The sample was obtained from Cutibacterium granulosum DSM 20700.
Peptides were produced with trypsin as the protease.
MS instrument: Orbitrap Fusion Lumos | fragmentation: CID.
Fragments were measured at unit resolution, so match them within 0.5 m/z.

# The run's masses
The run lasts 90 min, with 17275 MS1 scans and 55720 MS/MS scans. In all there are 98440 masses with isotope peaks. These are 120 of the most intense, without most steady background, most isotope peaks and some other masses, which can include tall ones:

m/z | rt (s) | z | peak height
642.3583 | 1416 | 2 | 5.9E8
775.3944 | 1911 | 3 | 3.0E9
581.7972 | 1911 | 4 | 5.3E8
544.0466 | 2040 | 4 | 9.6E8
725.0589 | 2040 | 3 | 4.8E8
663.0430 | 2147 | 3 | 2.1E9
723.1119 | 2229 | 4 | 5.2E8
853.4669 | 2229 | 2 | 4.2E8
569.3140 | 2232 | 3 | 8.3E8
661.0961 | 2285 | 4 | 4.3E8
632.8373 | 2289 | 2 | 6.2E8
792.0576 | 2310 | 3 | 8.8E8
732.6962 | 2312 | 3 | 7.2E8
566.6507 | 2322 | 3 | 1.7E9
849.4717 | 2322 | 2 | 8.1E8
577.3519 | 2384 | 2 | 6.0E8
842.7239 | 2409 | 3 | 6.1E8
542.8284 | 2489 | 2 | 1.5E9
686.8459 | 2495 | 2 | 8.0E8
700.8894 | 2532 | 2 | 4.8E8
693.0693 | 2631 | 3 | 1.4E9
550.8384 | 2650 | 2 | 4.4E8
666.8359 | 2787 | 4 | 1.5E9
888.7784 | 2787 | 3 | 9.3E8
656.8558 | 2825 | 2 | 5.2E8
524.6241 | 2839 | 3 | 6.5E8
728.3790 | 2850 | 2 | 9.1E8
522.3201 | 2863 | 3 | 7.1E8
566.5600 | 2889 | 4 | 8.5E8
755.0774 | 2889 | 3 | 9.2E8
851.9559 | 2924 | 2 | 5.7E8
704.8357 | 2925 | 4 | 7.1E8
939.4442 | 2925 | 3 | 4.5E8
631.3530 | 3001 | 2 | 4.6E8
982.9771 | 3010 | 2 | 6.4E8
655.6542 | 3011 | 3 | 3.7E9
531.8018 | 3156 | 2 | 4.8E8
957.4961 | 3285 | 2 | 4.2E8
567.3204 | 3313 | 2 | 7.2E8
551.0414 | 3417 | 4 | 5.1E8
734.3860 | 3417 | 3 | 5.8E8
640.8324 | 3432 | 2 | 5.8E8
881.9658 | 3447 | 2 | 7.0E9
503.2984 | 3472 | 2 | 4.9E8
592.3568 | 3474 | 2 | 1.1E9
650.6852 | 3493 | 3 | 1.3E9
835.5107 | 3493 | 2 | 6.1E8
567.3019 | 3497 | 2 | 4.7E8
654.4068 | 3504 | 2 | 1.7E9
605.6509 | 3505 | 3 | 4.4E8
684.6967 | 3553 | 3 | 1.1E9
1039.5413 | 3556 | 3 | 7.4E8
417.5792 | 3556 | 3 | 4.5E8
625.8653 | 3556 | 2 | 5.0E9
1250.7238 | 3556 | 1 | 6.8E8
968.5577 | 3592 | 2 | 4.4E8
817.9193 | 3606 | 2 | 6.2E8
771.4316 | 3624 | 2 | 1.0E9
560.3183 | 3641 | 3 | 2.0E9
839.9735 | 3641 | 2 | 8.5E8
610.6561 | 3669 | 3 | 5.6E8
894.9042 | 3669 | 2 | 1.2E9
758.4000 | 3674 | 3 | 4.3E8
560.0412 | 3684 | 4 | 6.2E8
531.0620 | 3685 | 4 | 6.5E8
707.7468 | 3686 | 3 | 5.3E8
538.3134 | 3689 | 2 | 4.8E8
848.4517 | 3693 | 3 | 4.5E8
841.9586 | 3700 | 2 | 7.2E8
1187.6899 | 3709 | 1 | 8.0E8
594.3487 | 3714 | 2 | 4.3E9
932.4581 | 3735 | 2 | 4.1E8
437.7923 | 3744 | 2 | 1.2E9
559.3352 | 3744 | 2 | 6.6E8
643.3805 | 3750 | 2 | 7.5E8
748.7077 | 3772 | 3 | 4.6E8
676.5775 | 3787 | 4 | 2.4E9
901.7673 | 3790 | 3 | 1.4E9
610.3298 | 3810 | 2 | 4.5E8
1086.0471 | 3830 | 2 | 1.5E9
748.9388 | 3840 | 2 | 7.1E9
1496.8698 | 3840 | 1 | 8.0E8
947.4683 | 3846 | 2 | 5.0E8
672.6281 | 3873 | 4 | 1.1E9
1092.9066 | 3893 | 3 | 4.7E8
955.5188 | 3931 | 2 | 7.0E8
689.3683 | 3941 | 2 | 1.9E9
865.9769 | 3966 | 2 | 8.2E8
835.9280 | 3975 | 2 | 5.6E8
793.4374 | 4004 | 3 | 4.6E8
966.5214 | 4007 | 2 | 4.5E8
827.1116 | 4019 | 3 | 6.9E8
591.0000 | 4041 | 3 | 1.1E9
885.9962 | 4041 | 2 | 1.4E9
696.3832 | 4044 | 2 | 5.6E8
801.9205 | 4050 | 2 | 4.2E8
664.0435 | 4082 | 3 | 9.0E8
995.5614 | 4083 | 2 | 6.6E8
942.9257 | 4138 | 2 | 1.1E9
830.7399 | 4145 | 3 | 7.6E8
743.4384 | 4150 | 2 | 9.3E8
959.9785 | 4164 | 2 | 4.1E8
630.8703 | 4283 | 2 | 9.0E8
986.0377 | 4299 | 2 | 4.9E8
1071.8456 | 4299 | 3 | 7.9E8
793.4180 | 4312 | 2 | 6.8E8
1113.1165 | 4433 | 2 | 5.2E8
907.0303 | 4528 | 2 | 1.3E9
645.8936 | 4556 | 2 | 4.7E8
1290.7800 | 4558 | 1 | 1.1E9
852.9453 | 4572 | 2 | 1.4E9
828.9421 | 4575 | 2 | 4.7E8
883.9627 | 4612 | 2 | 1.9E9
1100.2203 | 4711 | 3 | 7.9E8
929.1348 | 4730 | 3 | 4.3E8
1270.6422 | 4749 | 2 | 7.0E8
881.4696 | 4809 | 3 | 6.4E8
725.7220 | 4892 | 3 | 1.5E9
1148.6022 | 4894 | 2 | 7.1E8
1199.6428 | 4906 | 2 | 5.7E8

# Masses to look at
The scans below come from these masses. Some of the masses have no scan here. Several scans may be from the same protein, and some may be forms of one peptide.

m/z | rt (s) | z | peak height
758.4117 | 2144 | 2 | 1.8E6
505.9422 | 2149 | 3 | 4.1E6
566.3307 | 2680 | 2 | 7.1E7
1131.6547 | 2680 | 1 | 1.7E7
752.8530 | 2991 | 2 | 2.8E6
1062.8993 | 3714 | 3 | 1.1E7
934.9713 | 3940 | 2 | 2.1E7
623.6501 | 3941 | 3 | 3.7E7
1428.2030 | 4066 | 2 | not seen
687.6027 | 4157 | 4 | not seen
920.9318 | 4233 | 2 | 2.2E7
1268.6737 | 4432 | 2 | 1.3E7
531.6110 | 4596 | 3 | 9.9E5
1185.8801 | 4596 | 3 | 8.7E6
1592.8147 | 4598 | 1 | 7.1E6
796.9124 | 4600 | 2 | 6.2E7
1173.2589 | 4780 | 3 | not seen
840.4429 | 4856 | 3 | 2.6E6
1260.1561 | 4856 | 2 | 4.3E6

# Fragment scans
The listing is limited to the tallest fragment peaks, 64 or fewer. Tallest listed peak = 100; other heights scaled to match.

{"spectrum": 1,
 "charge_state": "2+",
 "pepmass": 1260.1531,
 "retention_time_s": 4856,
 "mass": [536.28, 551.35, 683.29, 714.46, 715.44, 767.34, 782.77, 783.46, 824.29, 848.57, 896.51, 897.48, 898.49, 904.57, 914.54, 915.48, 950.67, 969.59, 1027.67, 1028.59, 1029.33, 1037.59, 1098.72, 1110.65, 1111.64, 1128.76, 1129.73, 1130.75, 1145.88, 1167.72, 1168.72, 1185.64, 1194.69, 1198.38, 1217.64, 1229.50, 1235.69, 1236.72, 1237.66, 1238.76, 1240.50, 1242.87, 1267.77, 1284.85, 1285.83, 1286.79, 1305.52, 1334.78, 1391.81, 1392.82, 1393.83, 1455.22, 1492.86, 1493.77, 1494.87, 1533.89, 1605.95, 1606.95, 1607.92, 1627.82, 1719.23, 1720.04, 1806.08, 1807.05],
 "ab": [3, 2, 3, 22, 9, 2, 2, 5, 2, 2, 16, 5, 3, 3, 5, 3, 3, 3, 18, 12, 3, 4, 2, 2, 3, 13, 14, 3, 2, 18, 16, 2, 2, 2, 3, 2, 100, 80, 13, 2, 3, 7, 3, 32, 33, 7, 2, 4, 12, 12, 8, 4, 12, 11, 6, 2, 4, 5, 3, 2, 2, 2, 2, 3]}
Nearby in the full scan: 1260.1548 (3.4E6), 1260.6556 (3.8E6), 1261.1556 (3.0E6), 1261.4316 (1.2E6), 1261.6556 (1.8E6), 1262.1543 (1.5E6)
Suggested sequence: [-17.0265]-QLVINYSLLTGVPTSDNEGQLFK - high
Fragment ions:
551.35,b5+
714.46,b6+
715.44,b6+ M+1
783.46,b7-H2O+
896.51,b8-H2O+
914.54,b8+
915.48,b8+ M+1
950.67,y8+
1027.67,b9+
1028.59,b9+ M+1
1037.59,y9+
1098.72,y20++
1110.65,b10-H2O+
1111.64,b10-NH3+
1128.76,b10+
1167.72,b11-H2O+
1217.64,y11-H2O+
1235.69,y11+
1236.72,y11+ M+1
1267.77,b12-NH3+
1284.85,b12+
1334.78,y12+
1391.81,y13+
1392.82,y13+ M+1
1492.86,y14+
1493.77,y14+ M+1
1605.95,y15+
1606.95,y15+ M+1
1806.08,y17+

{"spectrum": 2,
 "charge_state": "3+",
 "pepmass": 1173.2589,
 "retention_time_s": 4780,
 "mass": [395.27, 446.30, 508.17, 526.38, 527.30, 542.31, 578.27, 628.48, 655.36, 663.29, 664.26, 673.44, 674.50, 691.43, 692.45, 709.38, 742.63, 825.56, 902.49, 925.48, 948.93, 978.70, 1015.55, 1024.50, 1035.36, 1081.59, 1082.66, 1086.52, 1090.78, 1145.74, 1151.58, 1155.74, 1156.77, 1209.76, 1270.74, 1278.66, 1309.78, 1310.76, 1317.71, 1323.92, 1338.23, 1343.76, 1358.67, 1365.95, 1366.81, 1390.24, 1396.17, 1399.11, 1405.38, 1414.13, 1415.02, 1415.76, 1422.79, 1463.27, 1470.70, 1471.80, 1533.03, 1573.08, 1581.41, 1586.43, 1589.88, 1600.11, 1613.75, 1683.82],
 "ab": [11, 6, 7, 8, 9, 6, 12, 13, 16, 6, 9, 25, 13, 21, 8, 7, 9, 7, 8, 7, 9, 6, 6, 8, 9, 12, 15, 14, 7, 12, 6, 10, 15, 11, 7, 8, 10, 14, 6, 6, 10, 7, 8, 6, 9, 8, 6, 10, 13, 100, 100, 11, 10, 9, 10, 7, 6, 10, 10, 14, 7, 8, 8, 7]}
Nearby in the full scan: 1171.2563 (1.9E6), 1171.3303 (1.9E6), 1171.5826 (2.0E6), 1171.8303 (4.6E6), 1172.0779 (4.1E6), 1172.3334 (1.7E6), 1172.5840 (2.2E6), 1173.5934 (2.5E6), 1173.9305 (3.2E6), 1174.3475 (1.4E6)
Suggested sequence: FSIETLPPTWN[+0.9840]ALHIDGDTVDLGTTIMGFVGAK - medium
Fragment ions:
578.27,y6+ or b5+
655.36,y13++
663.29,a6+
673.44,b6-H2O+
674.50,b6-H2O+ M+1
691.43,b6+
692.45,b6+ M+1
709.38,y7+
1024.50,y10+
1081.59,y11+
1270.74,b11-NH3+
1309.78,y13+
1358.67,b12+
1365.95,y26++
1396.17,b26-H2O++
1405.38,b26++ or y27-H2O++
1414.13,y27++
1470.70,b27++ or y28++
1573.08,b29++
1613.75,b30-NH3++ or b30-H2O++

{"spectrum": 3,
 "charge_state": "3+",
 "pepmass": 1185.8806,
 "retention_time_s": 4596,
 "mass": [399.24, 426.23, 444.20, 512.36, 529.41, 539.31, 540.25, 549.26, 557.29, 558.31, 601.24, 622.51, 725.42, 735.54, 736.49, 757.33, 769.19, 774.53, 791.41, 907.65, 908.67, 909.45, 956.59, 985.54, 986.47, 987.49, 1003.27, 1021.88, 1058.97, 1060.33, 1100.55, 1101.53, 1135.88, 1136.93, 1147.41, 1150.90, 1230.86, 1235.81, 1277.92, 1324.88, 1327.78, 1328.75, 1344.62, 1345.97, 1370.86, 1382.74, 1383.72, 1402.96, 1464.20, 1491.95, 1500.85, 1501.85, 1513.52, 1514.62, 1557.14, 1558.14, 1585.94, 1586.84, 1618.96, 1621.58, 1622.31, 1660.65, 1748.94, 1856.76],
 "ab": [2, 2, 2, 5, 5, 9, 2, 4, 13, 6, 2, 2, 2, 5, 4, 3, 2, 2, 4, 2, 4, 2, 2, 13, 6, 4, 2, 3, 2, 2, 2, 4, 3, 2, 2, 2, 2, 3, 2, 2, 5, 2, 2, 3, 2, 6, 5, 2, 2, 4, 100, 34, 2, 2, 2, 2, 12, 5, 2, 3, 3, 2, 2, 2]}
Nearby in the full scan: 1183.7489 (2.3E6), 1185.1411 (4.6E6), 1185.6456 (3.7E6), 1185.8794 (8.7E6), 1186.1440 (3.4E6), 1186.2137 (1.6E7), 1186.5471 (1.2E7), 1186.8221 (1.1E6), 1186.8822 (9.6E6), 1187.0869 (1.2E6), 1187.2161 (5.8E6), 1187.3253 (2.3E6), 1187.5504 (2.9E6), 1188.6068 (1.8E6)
Suggested sequence: SDLAGLPVDAASVMLGNHFFMPGQN[+0.9840]GYTDNSGGSK - medium
Fragment ions:
426.23,b5-H2O+
529.41,a6+
539.31,b6-H2O+
540.25,b6-H2O+ M+1
549.26,y6+
557.29,b6+
558.31,b6+ M+1
735.54,b8-H2O+
985.54,y10+
986.47,y10+ M+1
1100.55,y11+
1327.78,b14+
1328.75,b14+ M+1
1382.74,y14+
1383.72,y14+ M+1
1513.52,y15+
1514.62,y15+ M+1
1660.65,y16+
1748.94,b18+

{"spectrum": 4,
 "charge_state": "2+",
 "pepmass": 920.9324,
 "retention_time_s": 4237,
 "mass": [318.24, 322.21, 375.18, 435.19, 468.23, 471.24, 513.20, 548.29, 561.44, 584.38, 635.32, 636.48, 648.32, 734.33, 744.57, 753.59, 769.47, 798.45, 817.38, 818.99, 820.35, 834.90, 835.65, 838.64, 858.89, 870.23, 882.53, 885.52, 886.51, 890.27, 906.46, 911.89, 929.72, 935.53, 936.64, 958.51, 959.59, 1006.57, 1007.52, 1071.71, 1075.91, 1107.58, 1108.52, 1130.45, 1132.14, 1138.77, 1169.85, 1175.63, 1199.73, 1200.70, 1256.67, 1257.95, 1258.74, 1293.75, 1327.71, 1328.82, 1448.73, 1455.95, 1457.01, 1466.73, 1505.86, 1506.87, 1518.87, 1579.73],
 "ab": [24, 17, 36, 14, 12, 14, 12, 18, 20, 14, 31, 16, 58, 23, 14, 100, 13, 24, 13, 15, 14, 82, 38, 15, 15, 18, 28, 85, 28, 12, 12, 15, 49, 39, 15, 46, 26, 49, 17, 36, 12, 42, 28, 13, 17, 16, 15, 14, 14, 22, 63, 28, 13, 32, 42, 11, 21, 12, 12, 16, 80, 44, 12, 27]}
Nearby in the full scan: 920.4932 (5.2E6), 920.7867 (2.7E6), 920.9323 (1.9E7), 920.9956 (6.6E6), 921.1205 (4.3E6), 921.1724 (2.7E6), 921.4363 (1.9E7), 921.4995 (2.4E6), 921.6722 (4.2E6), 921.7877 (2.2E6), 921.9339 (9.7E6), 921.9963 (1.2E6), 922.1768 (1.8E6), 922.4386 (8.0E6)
Suggested sequence: ATYPDWTATWSSVMPK - high
Fragment ions:
318.24,b3-H2O+
375.18,y3+
468.23,y8++
548.29,b5+
561.44,y5+
648.32,y6+
734.33,b6+
753.59,y13++
817.38,b7-H2O+ or y7-NH3+
834.90,y14++
885.52,y15++
906.46,b8+
911.89,precursor-H2O++
935.53,y8+
936.64,y8+ M+1
1006.57,y9+
1107.58,y10+
1108.52,y10+ M+1
1175.63,b10-H2O+
1293.75,y11+
1448.73,b13-H2O+
1466.73,b13+
1505.86,y13+
1506.87,y13+ M+1
1579.73,b14-H2O+

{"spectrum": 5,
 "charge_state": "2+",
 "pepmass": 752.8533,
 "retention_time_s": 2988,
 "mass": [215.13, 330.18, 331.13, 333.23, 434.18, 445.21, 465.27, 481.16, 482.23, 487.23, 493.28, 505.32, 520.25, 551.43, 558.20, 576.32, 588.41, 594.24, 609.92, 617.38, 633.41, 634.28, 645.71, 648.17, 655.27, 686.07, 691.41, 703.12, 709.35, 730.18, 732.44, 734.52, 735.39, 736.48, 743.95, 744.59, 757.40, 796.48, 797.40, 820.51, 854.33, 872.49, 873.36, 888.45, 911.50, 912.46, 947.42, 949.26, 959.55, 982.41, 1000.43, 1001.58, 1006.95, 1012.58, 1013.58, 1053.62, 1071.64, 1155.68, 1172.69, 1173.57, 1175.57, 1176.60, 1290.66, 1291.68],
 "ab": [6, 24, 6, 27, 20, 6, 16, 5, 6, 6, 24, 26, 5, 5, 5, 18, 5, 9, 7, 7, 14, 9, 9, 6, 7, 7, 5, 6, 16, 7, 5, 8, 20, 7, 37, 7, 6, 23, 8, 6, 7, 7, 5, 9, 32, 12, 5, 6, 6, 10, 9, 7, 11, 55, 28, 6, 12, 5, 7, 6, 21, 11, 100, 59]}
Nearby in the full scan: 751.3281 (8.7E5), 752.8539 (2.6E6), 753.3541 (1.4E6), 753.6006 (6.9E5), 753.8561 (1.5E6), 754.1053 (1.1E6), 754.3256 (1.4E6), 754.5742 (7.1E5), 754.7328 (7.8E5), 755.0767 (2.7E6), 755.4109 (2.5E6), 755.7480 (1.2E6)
Suggested sequence: TIDYTDYQATWK - high
Fragment ions:
215.13,b2+
330.18,b3+
333.23,y2+
434.18,y3+
465.27,a4+
487.23,y4-H2O+
493.28,b4+
505.32,y4+
576.32,b5-H2O+
588.41,y9++
594.24,b5+
633.41,y5+
645.71,y10++
691.41,b6-H2O+
709.35,b6+
743.95,precursor-H2O++
796.48,y6+
797.40,y6+ M+1
854.33,b7-H2O+
872.49,b7+
911.50,y7+
912.46,y7+ M+1
982.41,b8-H2O+
1000.43,b8+
1001.58,b8+ M+1
1012.58,y8+
1013.58,y8+ M+1
1053.62,b9-H2O+
1071.64,b9+
1172.69,b10+
1173.57,b10+ M+1
1175.57,y9+
1176.60,y9+ M+1
1290.66,y10+
1291.68,y10+ M+1

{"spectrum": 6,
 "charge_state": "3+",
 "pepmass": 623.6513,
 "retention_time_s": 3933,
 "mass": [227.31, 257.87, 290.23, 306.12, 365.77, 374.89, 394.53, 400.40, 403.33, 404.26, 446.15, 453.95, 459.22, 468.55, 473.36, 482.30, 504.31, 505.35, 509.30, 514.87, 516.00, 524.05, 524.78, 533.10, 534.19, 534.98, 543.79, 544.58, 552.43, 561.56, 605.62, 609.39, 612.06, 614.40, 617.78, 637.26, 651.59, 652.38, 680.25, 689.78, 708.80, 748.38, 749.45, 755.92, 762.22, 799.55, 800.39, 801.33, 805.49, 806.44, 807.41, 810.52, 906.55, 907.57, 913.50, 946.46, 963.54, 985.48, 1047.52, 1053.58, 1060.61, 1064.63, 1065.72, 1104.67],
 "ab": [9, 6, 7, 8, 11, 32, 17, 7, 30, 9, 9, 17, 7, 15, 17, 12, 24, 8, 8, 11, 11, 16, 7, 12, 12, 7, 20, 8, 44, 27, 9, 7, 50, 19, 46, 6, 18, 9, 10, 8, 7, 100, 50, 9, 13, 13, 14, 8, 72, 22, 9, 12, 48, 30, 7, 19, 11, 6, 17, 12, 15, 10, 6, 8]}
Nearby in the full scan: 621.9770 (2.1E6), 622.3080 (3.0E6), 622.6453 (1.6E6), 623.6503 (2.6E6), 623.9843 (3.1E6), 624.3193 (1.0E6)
Suggested sequence: QFKPEWFTGPFTLDR - high
Fragment ions:
290.23,y2+
374.89,y6++
403.33,y3+
453.95,y8++
473.36,a4+ or b7-H2O++
482.30,b7++
504.31,y4+
505.35,y4+ M+1
524.05,b8-H2O++
533.10,b8++
552.43,b9-H2O++
561.56,b9++
617.78,precursor-H2O+++
748.38,y6+
749.45,y6+ M+1
805.49,y7+
806.44,y7+ M+1
906.55,y8+
907.57,y8+ M+1
963.54,b7+
1053.58,y9+
1064.63,b8+
1065.72,b8+ M+1
1104.67,b9-NH3+

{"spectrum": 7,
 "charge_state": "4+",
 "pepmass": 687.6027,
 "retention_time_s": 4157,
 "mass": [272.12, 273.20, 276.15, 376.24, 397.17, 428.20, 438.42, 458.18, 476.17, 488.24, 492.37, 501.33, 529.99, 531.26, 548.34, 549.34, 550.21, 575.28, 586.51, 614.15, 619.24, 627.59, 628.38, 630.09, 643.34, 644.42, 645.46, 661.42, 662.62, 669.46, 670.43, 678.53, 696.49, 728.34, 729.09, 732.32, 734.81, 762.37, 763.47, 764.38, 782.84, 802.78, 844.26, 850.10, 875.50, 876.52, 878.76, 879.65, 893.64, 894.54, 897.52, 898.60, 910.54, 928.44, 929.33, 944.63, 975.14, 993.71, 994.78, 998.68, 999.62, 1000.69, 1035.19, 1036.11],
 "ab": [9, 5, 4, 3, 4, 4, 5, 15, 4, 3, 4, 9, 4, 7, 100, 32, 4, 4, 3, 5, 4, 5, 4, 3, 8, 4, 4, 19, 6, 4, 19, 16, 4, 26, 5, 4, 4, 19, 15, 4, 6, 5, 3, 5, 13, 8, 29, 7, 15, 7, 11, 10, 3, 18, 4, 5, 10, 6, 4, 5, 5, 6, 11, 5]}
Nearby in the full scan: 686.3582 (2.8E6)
Suggested sequence: RQELANEADKAIWDDVMTLPLYR - fairly high
Fragment ions:
397.17,b3-NH3+
548.34,y4+
549.34,y4+ M+1
661.42,y5+
670.43,b12++
762.37,y6+
875.50,y7-H2O+
876.52,y7-H2O+ M+1
878.76,b15++
893.64,y7+
928.44,b16++
993.71,b17++
1035.19,b18-H2O++

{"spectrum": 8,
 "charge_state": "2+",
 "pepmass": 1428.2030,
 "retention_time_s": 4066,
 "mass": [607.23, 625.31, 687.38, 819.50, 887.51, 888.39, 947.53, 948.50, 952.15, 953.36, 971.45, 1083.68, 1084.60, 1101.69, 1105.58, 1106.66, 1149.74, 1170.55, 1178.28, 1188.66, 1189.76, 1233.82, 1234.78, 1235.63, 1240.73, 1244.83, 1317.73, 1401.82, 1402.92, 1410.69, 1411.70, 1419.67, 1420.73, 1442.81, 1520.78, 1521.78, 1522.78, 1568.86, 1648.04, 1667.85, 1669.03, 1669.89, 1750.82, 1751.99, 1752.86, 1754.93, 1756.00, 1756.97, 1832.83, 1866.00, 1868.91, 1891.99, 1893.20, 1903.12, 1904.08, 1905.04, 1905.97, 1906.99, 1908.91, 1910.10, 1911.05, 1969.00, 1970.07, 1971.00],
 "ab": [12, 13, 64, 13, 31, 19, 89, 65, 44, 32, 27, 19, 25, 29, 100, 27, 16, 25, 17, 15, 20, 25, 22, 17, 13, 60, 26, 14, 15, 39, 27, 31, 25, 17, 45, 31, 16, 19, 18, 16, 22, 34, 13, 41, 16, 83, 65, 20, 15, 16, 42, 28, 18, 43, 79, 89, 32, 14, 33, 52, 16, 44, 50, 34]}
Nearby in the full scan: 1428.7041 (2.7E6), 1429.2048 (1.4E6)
Suggested sequence: VLTSHSFDTISFTWQGTPYPMANVR - fairly high
Fragment ions:
607.23,b6-H2O+
625.31,b6+
687.38,y6+
887.51,b8+
888.39,b8+ M+1
947.53,y8+
948.50,y8+ M+1
971.45,b9-NH3+
1083.68,b10-H2O+
1084.60,b10-NH3+
1101.69,b10+
1105.58,y10+
1106.66,y10+ M+1
1170.55,b11-H2O+
1188.66,b11+
1233.82,y11+
1234.78,y11+ M+1
1317.73,b12-H2O+
1520.78,y13+
1521.78,y13+ M+1
1667.85,y14+
1750.82,b15+
1754.93,y15+
1756.00,y15+ M+1
1891.99,b17-NH3+
1908.91,b17+
1969.00,y17+
1970.07,y17+ M+1

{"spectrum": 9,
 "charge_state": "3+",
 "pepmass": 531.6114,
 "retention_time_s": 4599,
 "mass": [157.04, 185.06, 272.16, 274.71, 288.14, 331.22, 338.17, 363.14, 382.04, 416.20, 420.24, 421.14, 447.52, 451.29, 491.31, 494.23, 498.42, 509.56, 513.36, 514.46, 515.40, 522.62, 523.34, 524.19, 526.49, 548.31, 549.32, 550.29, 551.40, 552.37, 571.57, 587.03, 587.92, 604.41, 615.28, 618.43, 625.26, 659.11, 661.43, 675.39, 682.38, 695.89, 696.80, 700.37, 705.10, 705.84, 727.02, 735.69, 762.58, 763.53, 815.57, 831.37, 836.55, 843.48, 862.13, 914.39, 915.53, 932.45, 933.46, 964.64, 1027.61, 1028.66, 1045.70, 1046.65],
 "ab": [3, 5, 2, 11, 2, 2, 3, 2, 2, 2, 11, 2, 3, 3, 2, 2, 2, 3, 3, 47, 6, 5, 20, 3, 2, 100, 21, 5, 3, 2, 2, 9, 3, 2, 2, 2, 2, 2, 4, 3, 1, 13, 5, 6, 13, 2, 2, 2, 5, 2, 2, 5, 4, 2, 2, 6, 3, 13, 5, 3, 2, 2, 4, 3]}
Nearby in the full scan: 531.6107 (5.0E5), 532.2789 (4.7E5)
Against scan 7, this peptide measures about 1154.57 Da lighter. The peaks in common include that scan's y4+, y5+ and y6+. Shifted by that mass, divided by the ion's charge: scan 7's b17++ to 416.20 (b7++ here).
Suggested sequence: AIWDDVMTLPLYR - high
Fragment ions:
185.06,b2+
274.71,y4++
331.22,y5++
338.17,y2+
416.20,b7++
447.52,y7++
451.29,y3+
514.46,b9-H2O++
523.34,b9++
548.31,y4+
549.32,y4+ M+1
661.43,y5+
695.89,y11-H2O++
700.37,b6+
705.10,y11++
762.58,y6+
763.53,y6+ M+1
831.37,b7+
914.39,b8-H2O+
915.53,b8-H2O+ M+1
932.45,b8+
933.46,b8+ M+1

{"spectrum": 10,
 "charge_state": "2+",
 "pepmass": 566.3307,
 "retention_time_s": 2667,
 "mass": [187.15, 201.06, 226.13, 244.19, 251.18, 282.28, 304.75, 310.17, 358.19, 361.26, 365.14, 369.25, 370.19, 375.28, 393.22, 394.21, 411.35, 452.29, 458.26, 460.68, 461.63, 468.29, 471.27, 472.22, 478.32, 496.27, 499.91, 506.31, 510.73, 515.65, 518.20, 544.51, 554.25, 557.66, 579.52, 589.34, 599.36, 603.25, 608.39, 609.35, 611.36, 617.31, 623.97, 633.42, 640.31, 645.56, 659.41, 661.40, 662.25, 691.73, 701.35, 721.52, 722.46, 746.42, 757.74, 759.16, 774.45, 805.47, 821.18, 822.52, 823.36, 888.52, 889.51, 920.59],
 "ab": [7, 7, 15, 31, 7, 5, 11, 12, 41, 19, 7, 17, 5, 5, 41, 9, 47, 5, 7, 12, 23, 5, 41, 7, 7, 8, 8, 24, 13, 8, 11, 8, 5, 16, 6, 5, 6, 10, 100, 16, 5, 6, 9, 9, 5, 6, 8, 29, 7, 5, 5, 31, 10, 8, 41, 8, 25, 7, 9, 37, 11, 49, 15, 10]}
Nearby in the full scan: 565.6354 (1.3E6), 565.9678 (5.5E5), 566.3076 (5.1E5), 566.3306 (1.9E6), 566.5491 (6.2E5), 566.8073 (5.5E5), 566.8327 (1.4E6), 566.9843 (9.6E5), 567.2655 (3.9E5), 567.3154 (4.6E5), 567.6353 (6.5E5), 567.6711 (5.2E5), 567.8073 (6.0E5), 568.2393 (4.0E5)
Suggested sequence: [-17.0265]-QVVTLHLNPK - high
Fragment ions:
226.13,y2-H2O+
244.19,y2+
282.28,a3+
304.75,y5++
310.17,b3+
358.19,y3+
361.26,y6++
393.22,b4-H2O+
411.35,b4+
471.27,y4+
472.22,y4+ M+1
506.31,b5-H2O+
557.66,precursor-H2O++
608.39,y5+
609.35,y5+ M+1
633.42,a6+
661.40,b6+
662.25,b6+ M+1
721.52,y6+
722.46,y6+ M+1
774.45,b7+
805.47,y7-NH3+
822.52,y7+
823.36,y7+ M+1
888.52,b8+
889.51,b8+ M+1

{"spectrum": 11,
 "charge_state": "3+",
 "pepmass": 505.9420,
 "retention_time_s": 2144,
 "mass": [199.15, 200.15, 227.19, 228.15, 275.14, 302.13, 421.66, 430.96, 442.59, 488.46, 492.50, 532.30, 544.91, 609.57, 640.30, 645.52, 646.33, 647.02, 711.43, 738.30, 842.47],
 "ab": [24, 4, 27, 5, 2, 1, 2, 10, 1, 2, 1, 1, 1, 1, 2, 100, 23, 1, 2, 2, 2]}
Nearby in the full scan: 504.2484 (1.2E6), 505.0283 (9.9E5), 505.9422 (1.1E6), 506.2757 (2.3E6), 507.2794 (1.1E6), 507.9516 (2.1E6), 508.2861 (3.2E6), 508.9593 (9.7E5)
Suggested sequence: LIPQVDTEMDVKK - fairly high
Fragment ions:
199.15,a2+
227.19,b2+
275.14,y2+
430.96,y11+++
645.52,y11++

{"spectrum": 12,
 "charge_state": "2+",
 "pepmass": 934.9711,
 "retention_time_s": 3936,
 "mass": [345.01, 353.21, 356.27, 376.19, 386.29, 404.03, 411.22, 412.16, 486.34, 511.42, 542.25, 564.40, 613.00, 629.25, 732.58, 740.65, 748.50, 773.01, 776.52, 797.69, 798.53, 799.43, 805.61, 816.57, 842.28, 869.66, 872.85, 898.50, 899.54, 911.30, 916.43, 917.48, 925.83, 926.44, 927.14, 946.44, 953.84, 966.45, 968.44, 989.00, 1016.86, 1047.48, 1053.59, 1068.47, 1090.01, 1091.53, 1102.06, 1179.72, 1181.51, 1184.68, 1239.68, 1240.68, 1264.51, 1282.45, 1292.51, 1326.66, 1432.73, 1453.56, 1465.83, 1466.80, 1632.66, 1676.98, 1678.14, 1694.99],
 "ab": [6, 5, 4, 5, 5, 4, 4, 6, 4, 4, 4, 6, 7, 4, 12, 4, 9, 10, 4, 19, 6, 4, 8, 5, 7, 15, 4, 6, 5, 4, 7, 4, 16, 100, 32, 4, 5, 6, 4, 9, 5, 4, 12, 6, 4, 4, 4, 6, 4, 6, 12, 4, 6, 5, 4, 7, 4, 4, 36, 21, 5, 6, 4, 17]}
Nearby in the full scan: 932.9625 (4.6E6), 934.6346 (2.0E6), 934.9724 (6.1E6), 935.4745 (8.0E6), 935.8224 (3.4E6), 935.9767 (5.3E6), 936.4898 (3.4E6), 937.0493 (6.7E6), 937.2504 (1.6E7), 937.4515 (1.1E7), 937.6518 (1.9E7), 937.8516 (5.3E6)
Same neutral mass as scan 6, in a different charge state and at about the same time. The peaks in common include that scan's y6+, y7+ and y9+.
Suggested sequence: QFKPEWFTGPFTLDR - high
Fragment ions:
486.34,y4-H2O+
748.50,y6+
797.69,y13++
805.61,y7+
816.57,b6+
926.44,precursor-H2O++
946.44,b7-NH3+
1053.59,y9+
1239.68,y10+
1240.68,y10+ M+1
1465.83,y12+
1466.80,b12+
1676.98,b14-H2O+
1678.14,b14-H2O+ M+1
1694.99,b14+

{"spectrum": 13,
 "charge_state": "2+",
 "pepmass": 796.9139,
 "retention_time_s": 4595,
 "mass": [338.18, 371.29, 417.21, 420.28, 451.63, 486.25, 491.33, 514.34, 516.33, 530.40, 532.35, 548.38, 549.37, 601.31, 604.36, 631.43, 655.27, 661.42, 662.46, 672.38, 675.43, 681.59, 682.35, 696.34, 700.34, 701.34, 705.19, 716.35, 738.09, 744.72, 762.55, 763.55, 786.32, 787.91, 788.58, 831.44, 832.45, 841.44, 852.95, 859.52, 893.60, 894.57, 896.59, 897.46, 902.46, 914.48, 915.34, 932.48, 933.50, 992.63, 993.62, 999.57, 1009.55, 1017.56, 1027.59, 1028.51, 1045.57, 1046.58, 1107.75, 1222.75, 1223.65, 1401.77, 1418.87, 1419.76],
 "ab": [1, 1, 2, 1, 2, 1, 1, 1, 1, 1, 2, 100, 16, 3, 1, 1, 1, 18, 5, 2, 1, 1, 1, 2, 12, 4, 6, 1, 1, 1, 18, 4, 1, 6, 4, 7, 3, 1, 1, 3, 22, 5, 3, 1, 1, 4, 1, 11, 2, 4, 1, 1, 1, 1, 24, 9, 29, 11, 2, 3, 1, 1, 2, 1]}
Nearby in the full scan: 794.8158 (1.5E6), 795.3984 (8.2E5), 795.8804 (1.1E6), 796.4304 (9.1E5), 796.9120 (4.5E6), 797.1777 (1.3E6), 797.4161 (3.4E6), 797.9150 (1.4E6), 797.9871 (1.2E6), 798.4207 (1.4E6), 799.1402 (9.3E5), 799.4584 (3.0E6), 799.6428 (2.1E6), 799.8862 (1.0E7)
The same neutral mass as scan 9, at another charge and at about the same time. Recurring here: scan 9's b6+, b7+, b8+, y4+, y5+, y6+ and y11++.
Suggested sequence: AIWDDVMTLPLYR - high
Fragment ions:
548.38,y4+
549.37,y4+ M+1
601.31,b5+
661.42,y5+
662.46,y5+ M+1
672.38,a6+
700.34,b6+
701.34,b6+ M+1
705.19,y11++
762.55,y6+
763.55,y6+ M+1
787.91,precursor-H2O++
831.44,b7+
832.45,b7+ M+1
893.60,y7+
894.57,y7+ M+1
914.48,b8-H2O+
915.34,b8-H2O+ M+1
932.48,b8+
933.50,b8+ M+1
992.63,y8+
993.62,y8+ M+1
1027.59,b9-H2O+
1028.51,b9-H2O+ M+1
1045.57,b9+
1046.58,b9+ M+1
1107.75,y9+
1222.75,y10+
1223.65,y10+ M+1

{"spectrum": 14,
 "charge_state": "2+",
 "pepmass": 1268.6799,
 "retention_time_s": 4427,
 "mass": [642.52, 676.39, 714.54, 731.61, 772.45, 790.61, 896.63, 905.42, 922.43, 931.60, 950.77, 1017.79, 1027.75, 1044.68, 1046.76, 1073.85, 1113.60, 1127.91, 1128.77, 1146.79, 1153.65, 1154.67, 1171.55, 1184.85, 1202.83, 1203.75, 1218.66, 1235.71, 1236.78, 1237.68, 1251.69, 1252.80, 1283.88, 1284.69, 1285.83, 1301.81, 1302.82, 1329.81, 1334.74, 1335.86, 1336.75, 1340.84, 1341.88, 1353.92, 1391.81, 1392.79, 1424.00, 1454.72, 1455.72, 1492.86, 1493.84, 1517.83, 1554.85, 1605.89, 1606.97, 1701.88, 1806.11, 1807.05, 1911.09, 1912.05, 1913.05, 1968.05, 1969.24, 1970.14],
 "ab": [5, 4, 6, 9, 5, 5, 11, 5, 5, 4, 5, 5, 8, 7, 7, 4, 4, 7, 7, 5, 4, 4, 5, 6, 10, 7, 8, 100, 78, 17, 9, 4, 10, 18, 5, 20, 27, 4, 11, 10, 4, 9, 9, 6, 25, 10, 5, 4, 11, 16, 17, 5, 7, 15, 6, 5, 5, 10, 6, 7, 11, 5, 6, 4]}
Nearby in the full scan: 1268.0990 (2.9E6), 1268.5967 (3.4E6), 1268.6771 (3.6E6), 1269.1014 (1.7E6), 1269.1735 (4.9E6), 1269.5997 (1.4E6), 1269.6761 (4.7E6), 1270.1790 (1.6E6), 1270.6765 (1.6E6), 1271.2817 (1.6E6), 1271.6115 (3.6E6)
Against scan 1, this peptide measures about 17.05 Da heavier. Recurring here: scan 1's y11+, y12+, y13+, y14+, y15+ and y17+. Shifted by that mass: that scan's b6+ to 731.61, b8+ to 931.60, b9+ to 1044.68, b12+ to 1301.81.
Suggested sequence: QLVINYSLLTGVPTSDNEGQLFK - fairly high
Fragment ions:
714.54,b6-NH3+
731.61,b6+
790.61,a7+
931.60,b8+
1027.75,b9-NH3+
1044.68,b9+
1128.77,b10-NH3+
1184.85,b11-H2O+
1202.83,b11+
1203.75,b11+ M+1
1218.66,y11-NH3+
1235.71,y11+
1236.78,y11+ M+1
1283.88,b12-H2O+
1301.81,b12+
1334.74,y12+
1335.86,y12+ M+1
1391.81,y13+
1392.79,y13+ M+1
1492.86,y14+
1493.84,y14+ M+1
1605.89,y15+
1606.97,y15+ M+1
1806.11,y17+

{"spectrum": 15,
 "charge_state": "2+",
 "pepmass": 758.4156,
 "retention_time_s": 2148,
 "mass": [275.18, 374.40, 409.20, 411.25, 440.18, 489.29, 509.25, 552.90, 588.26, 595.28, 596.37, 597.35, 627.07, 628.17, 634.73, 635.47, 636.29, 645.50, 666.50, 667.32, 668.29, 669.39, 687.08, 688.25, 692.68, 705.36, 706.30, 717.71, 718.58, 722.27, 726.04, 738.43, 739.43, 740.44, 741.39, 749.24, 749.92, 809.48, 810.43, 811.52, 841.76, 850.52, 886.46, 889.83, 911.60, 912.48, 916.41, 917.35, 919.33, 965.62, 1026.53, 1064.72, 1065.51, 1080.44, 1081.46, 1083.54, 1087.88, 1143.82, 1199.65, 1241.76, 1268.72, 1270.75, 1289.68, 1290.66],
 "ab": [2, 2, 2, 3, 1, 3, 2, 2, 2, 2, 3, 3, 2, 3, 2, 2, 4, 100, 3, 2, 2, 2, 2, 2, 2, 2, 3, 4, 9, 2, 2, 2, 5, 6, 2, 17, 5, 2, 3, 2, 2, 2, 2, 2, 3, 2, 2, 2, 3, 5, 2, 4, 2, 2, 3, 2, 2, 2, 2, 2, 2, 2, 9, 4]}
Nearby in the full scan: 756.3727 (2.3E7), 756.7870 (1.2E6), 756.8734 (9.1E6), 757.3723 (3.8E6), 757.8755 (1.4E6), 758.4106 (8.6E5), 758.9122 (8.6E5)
Suggested sequence: LIPQVDTEMDVKK - fairly high
Fragment ions:
374.40,y3+
489.29,y4+
645.50,y11++
666.50,b6+
739.43,a7+
850.52,y7+
965.62,y8+
1064.72,y9+
1289.68,y11+
1290.66,y11+ M+1

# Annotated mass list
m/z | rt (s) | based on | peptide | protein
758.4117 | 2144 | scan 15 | LIPQVDTEMDVKK | Peptide ABC transporter substrate-binding protein (A0A9X5LUR1)
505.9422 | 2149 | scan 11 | LIPQVDTEMDVKK | Peptide ABC transporter substrate-binding protein (A0A9X5LUR1)
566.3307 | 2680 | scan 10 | [-17.0265]-QVVTLHLNPK | Peptide ABC transporter substrate-binding protein (A0A9X5LUR1)
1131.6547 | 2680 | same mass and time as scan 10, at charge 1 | [-17.0265]-QVVTLHLNPK | Peptide ABC transporter substrate-binding protein (A0A9X5LUR1)
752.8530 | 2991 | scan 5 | TIDYTDYQATWK | Peptide ABC transporter substrate-binding protein (A0A9X5LUR1)
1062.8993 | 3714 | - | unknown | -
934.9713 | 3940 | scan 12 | QFKPEWFTGPFTLDR | Peptide ABC transporter substrate-binding protein (A0A9X5LUR1)
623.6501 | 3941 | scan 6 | QFKPEWFTGPFTLDR | Peptide ABC transporter substrate-binding protein (A0A9X5LUR1)
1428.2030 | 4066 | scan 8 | VLTSHSFDTISFTWQGTPYPMANVR | Peptide ABC transporter substrate-binding protein (A0A9X5LUR1)
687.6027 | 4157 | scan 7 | RQELANEADKAIWDDVMTLPLYR | Peptide ABC transporter substrate-binding protein (A0A9X5LUR1)
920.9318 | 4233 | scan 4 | ATYPDWTATWSSVMPK | Peptide ABC transporter substrate-binding protein (A0A9X5LUR1)
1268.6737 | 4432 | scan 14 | QLVINYSLLTGVPTSDNEGQLFK | Peptide ABC transporter substrate-binding protein (A0A9X5LUR1)
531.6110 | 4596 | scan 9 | AIWDDVMTLPLYR | Peptide ABC transporter substrate-binding protein (A0A9X5LUR1)
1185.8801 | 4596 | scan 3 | SDLAGLPVDAASVMLGNHFFMPGQN[+0.9840]GYTDNSGGSK (uncertain) | Peptide ABC transporter substrate-binding protein (A0A9X5LUR1), if the peptide is right
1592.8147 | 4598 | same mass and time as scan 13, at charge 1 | AIWDDVMTLPLYR | Peptide ABC transporter substrate-binding protein (A0A9X5LUR1)
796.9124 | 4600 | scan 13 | AIWDDVMTLPLYR | Peptide ABC transporter substrate-binding protein (A0A9X5LUR1)
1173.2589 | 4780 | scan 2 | FSIETLPPTWN[+0.9840]ALHIDGDTVDLGTTIMGFVGAK (uncertain) | Peptide ABC transporter substrate-binding protein (A0A9X5LUR1), if the peptide is right
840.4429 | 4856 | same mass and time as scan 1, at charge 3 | [-17.0265]-QLVINYSLLTGVPTSDNEGQLFK | Peptide ABC transporter substrate-binding protein (A0A9X5LUR1)
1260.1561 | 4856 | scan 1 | [-17.0265]-QLVINYSLLTGVPTSDNEGQLFK | Peptide ABC transporter substrate-binding protein (A0A9X5LUR1)

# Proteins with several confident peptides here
- Scans 1, 4, 5, 6, 7, 8, 9, 10, 11, 12, 13, 14 and 15: 9 peptides of Peptide ABC transporter substrate-binding protein (L860_01365, A0A9X5LUR1). These scans cover residues 125-134, 142-153, 191-206, 221-235, 406-428, 451-475 and 504-539 of its 570 residues. Scans 2 and 3 may belong here too.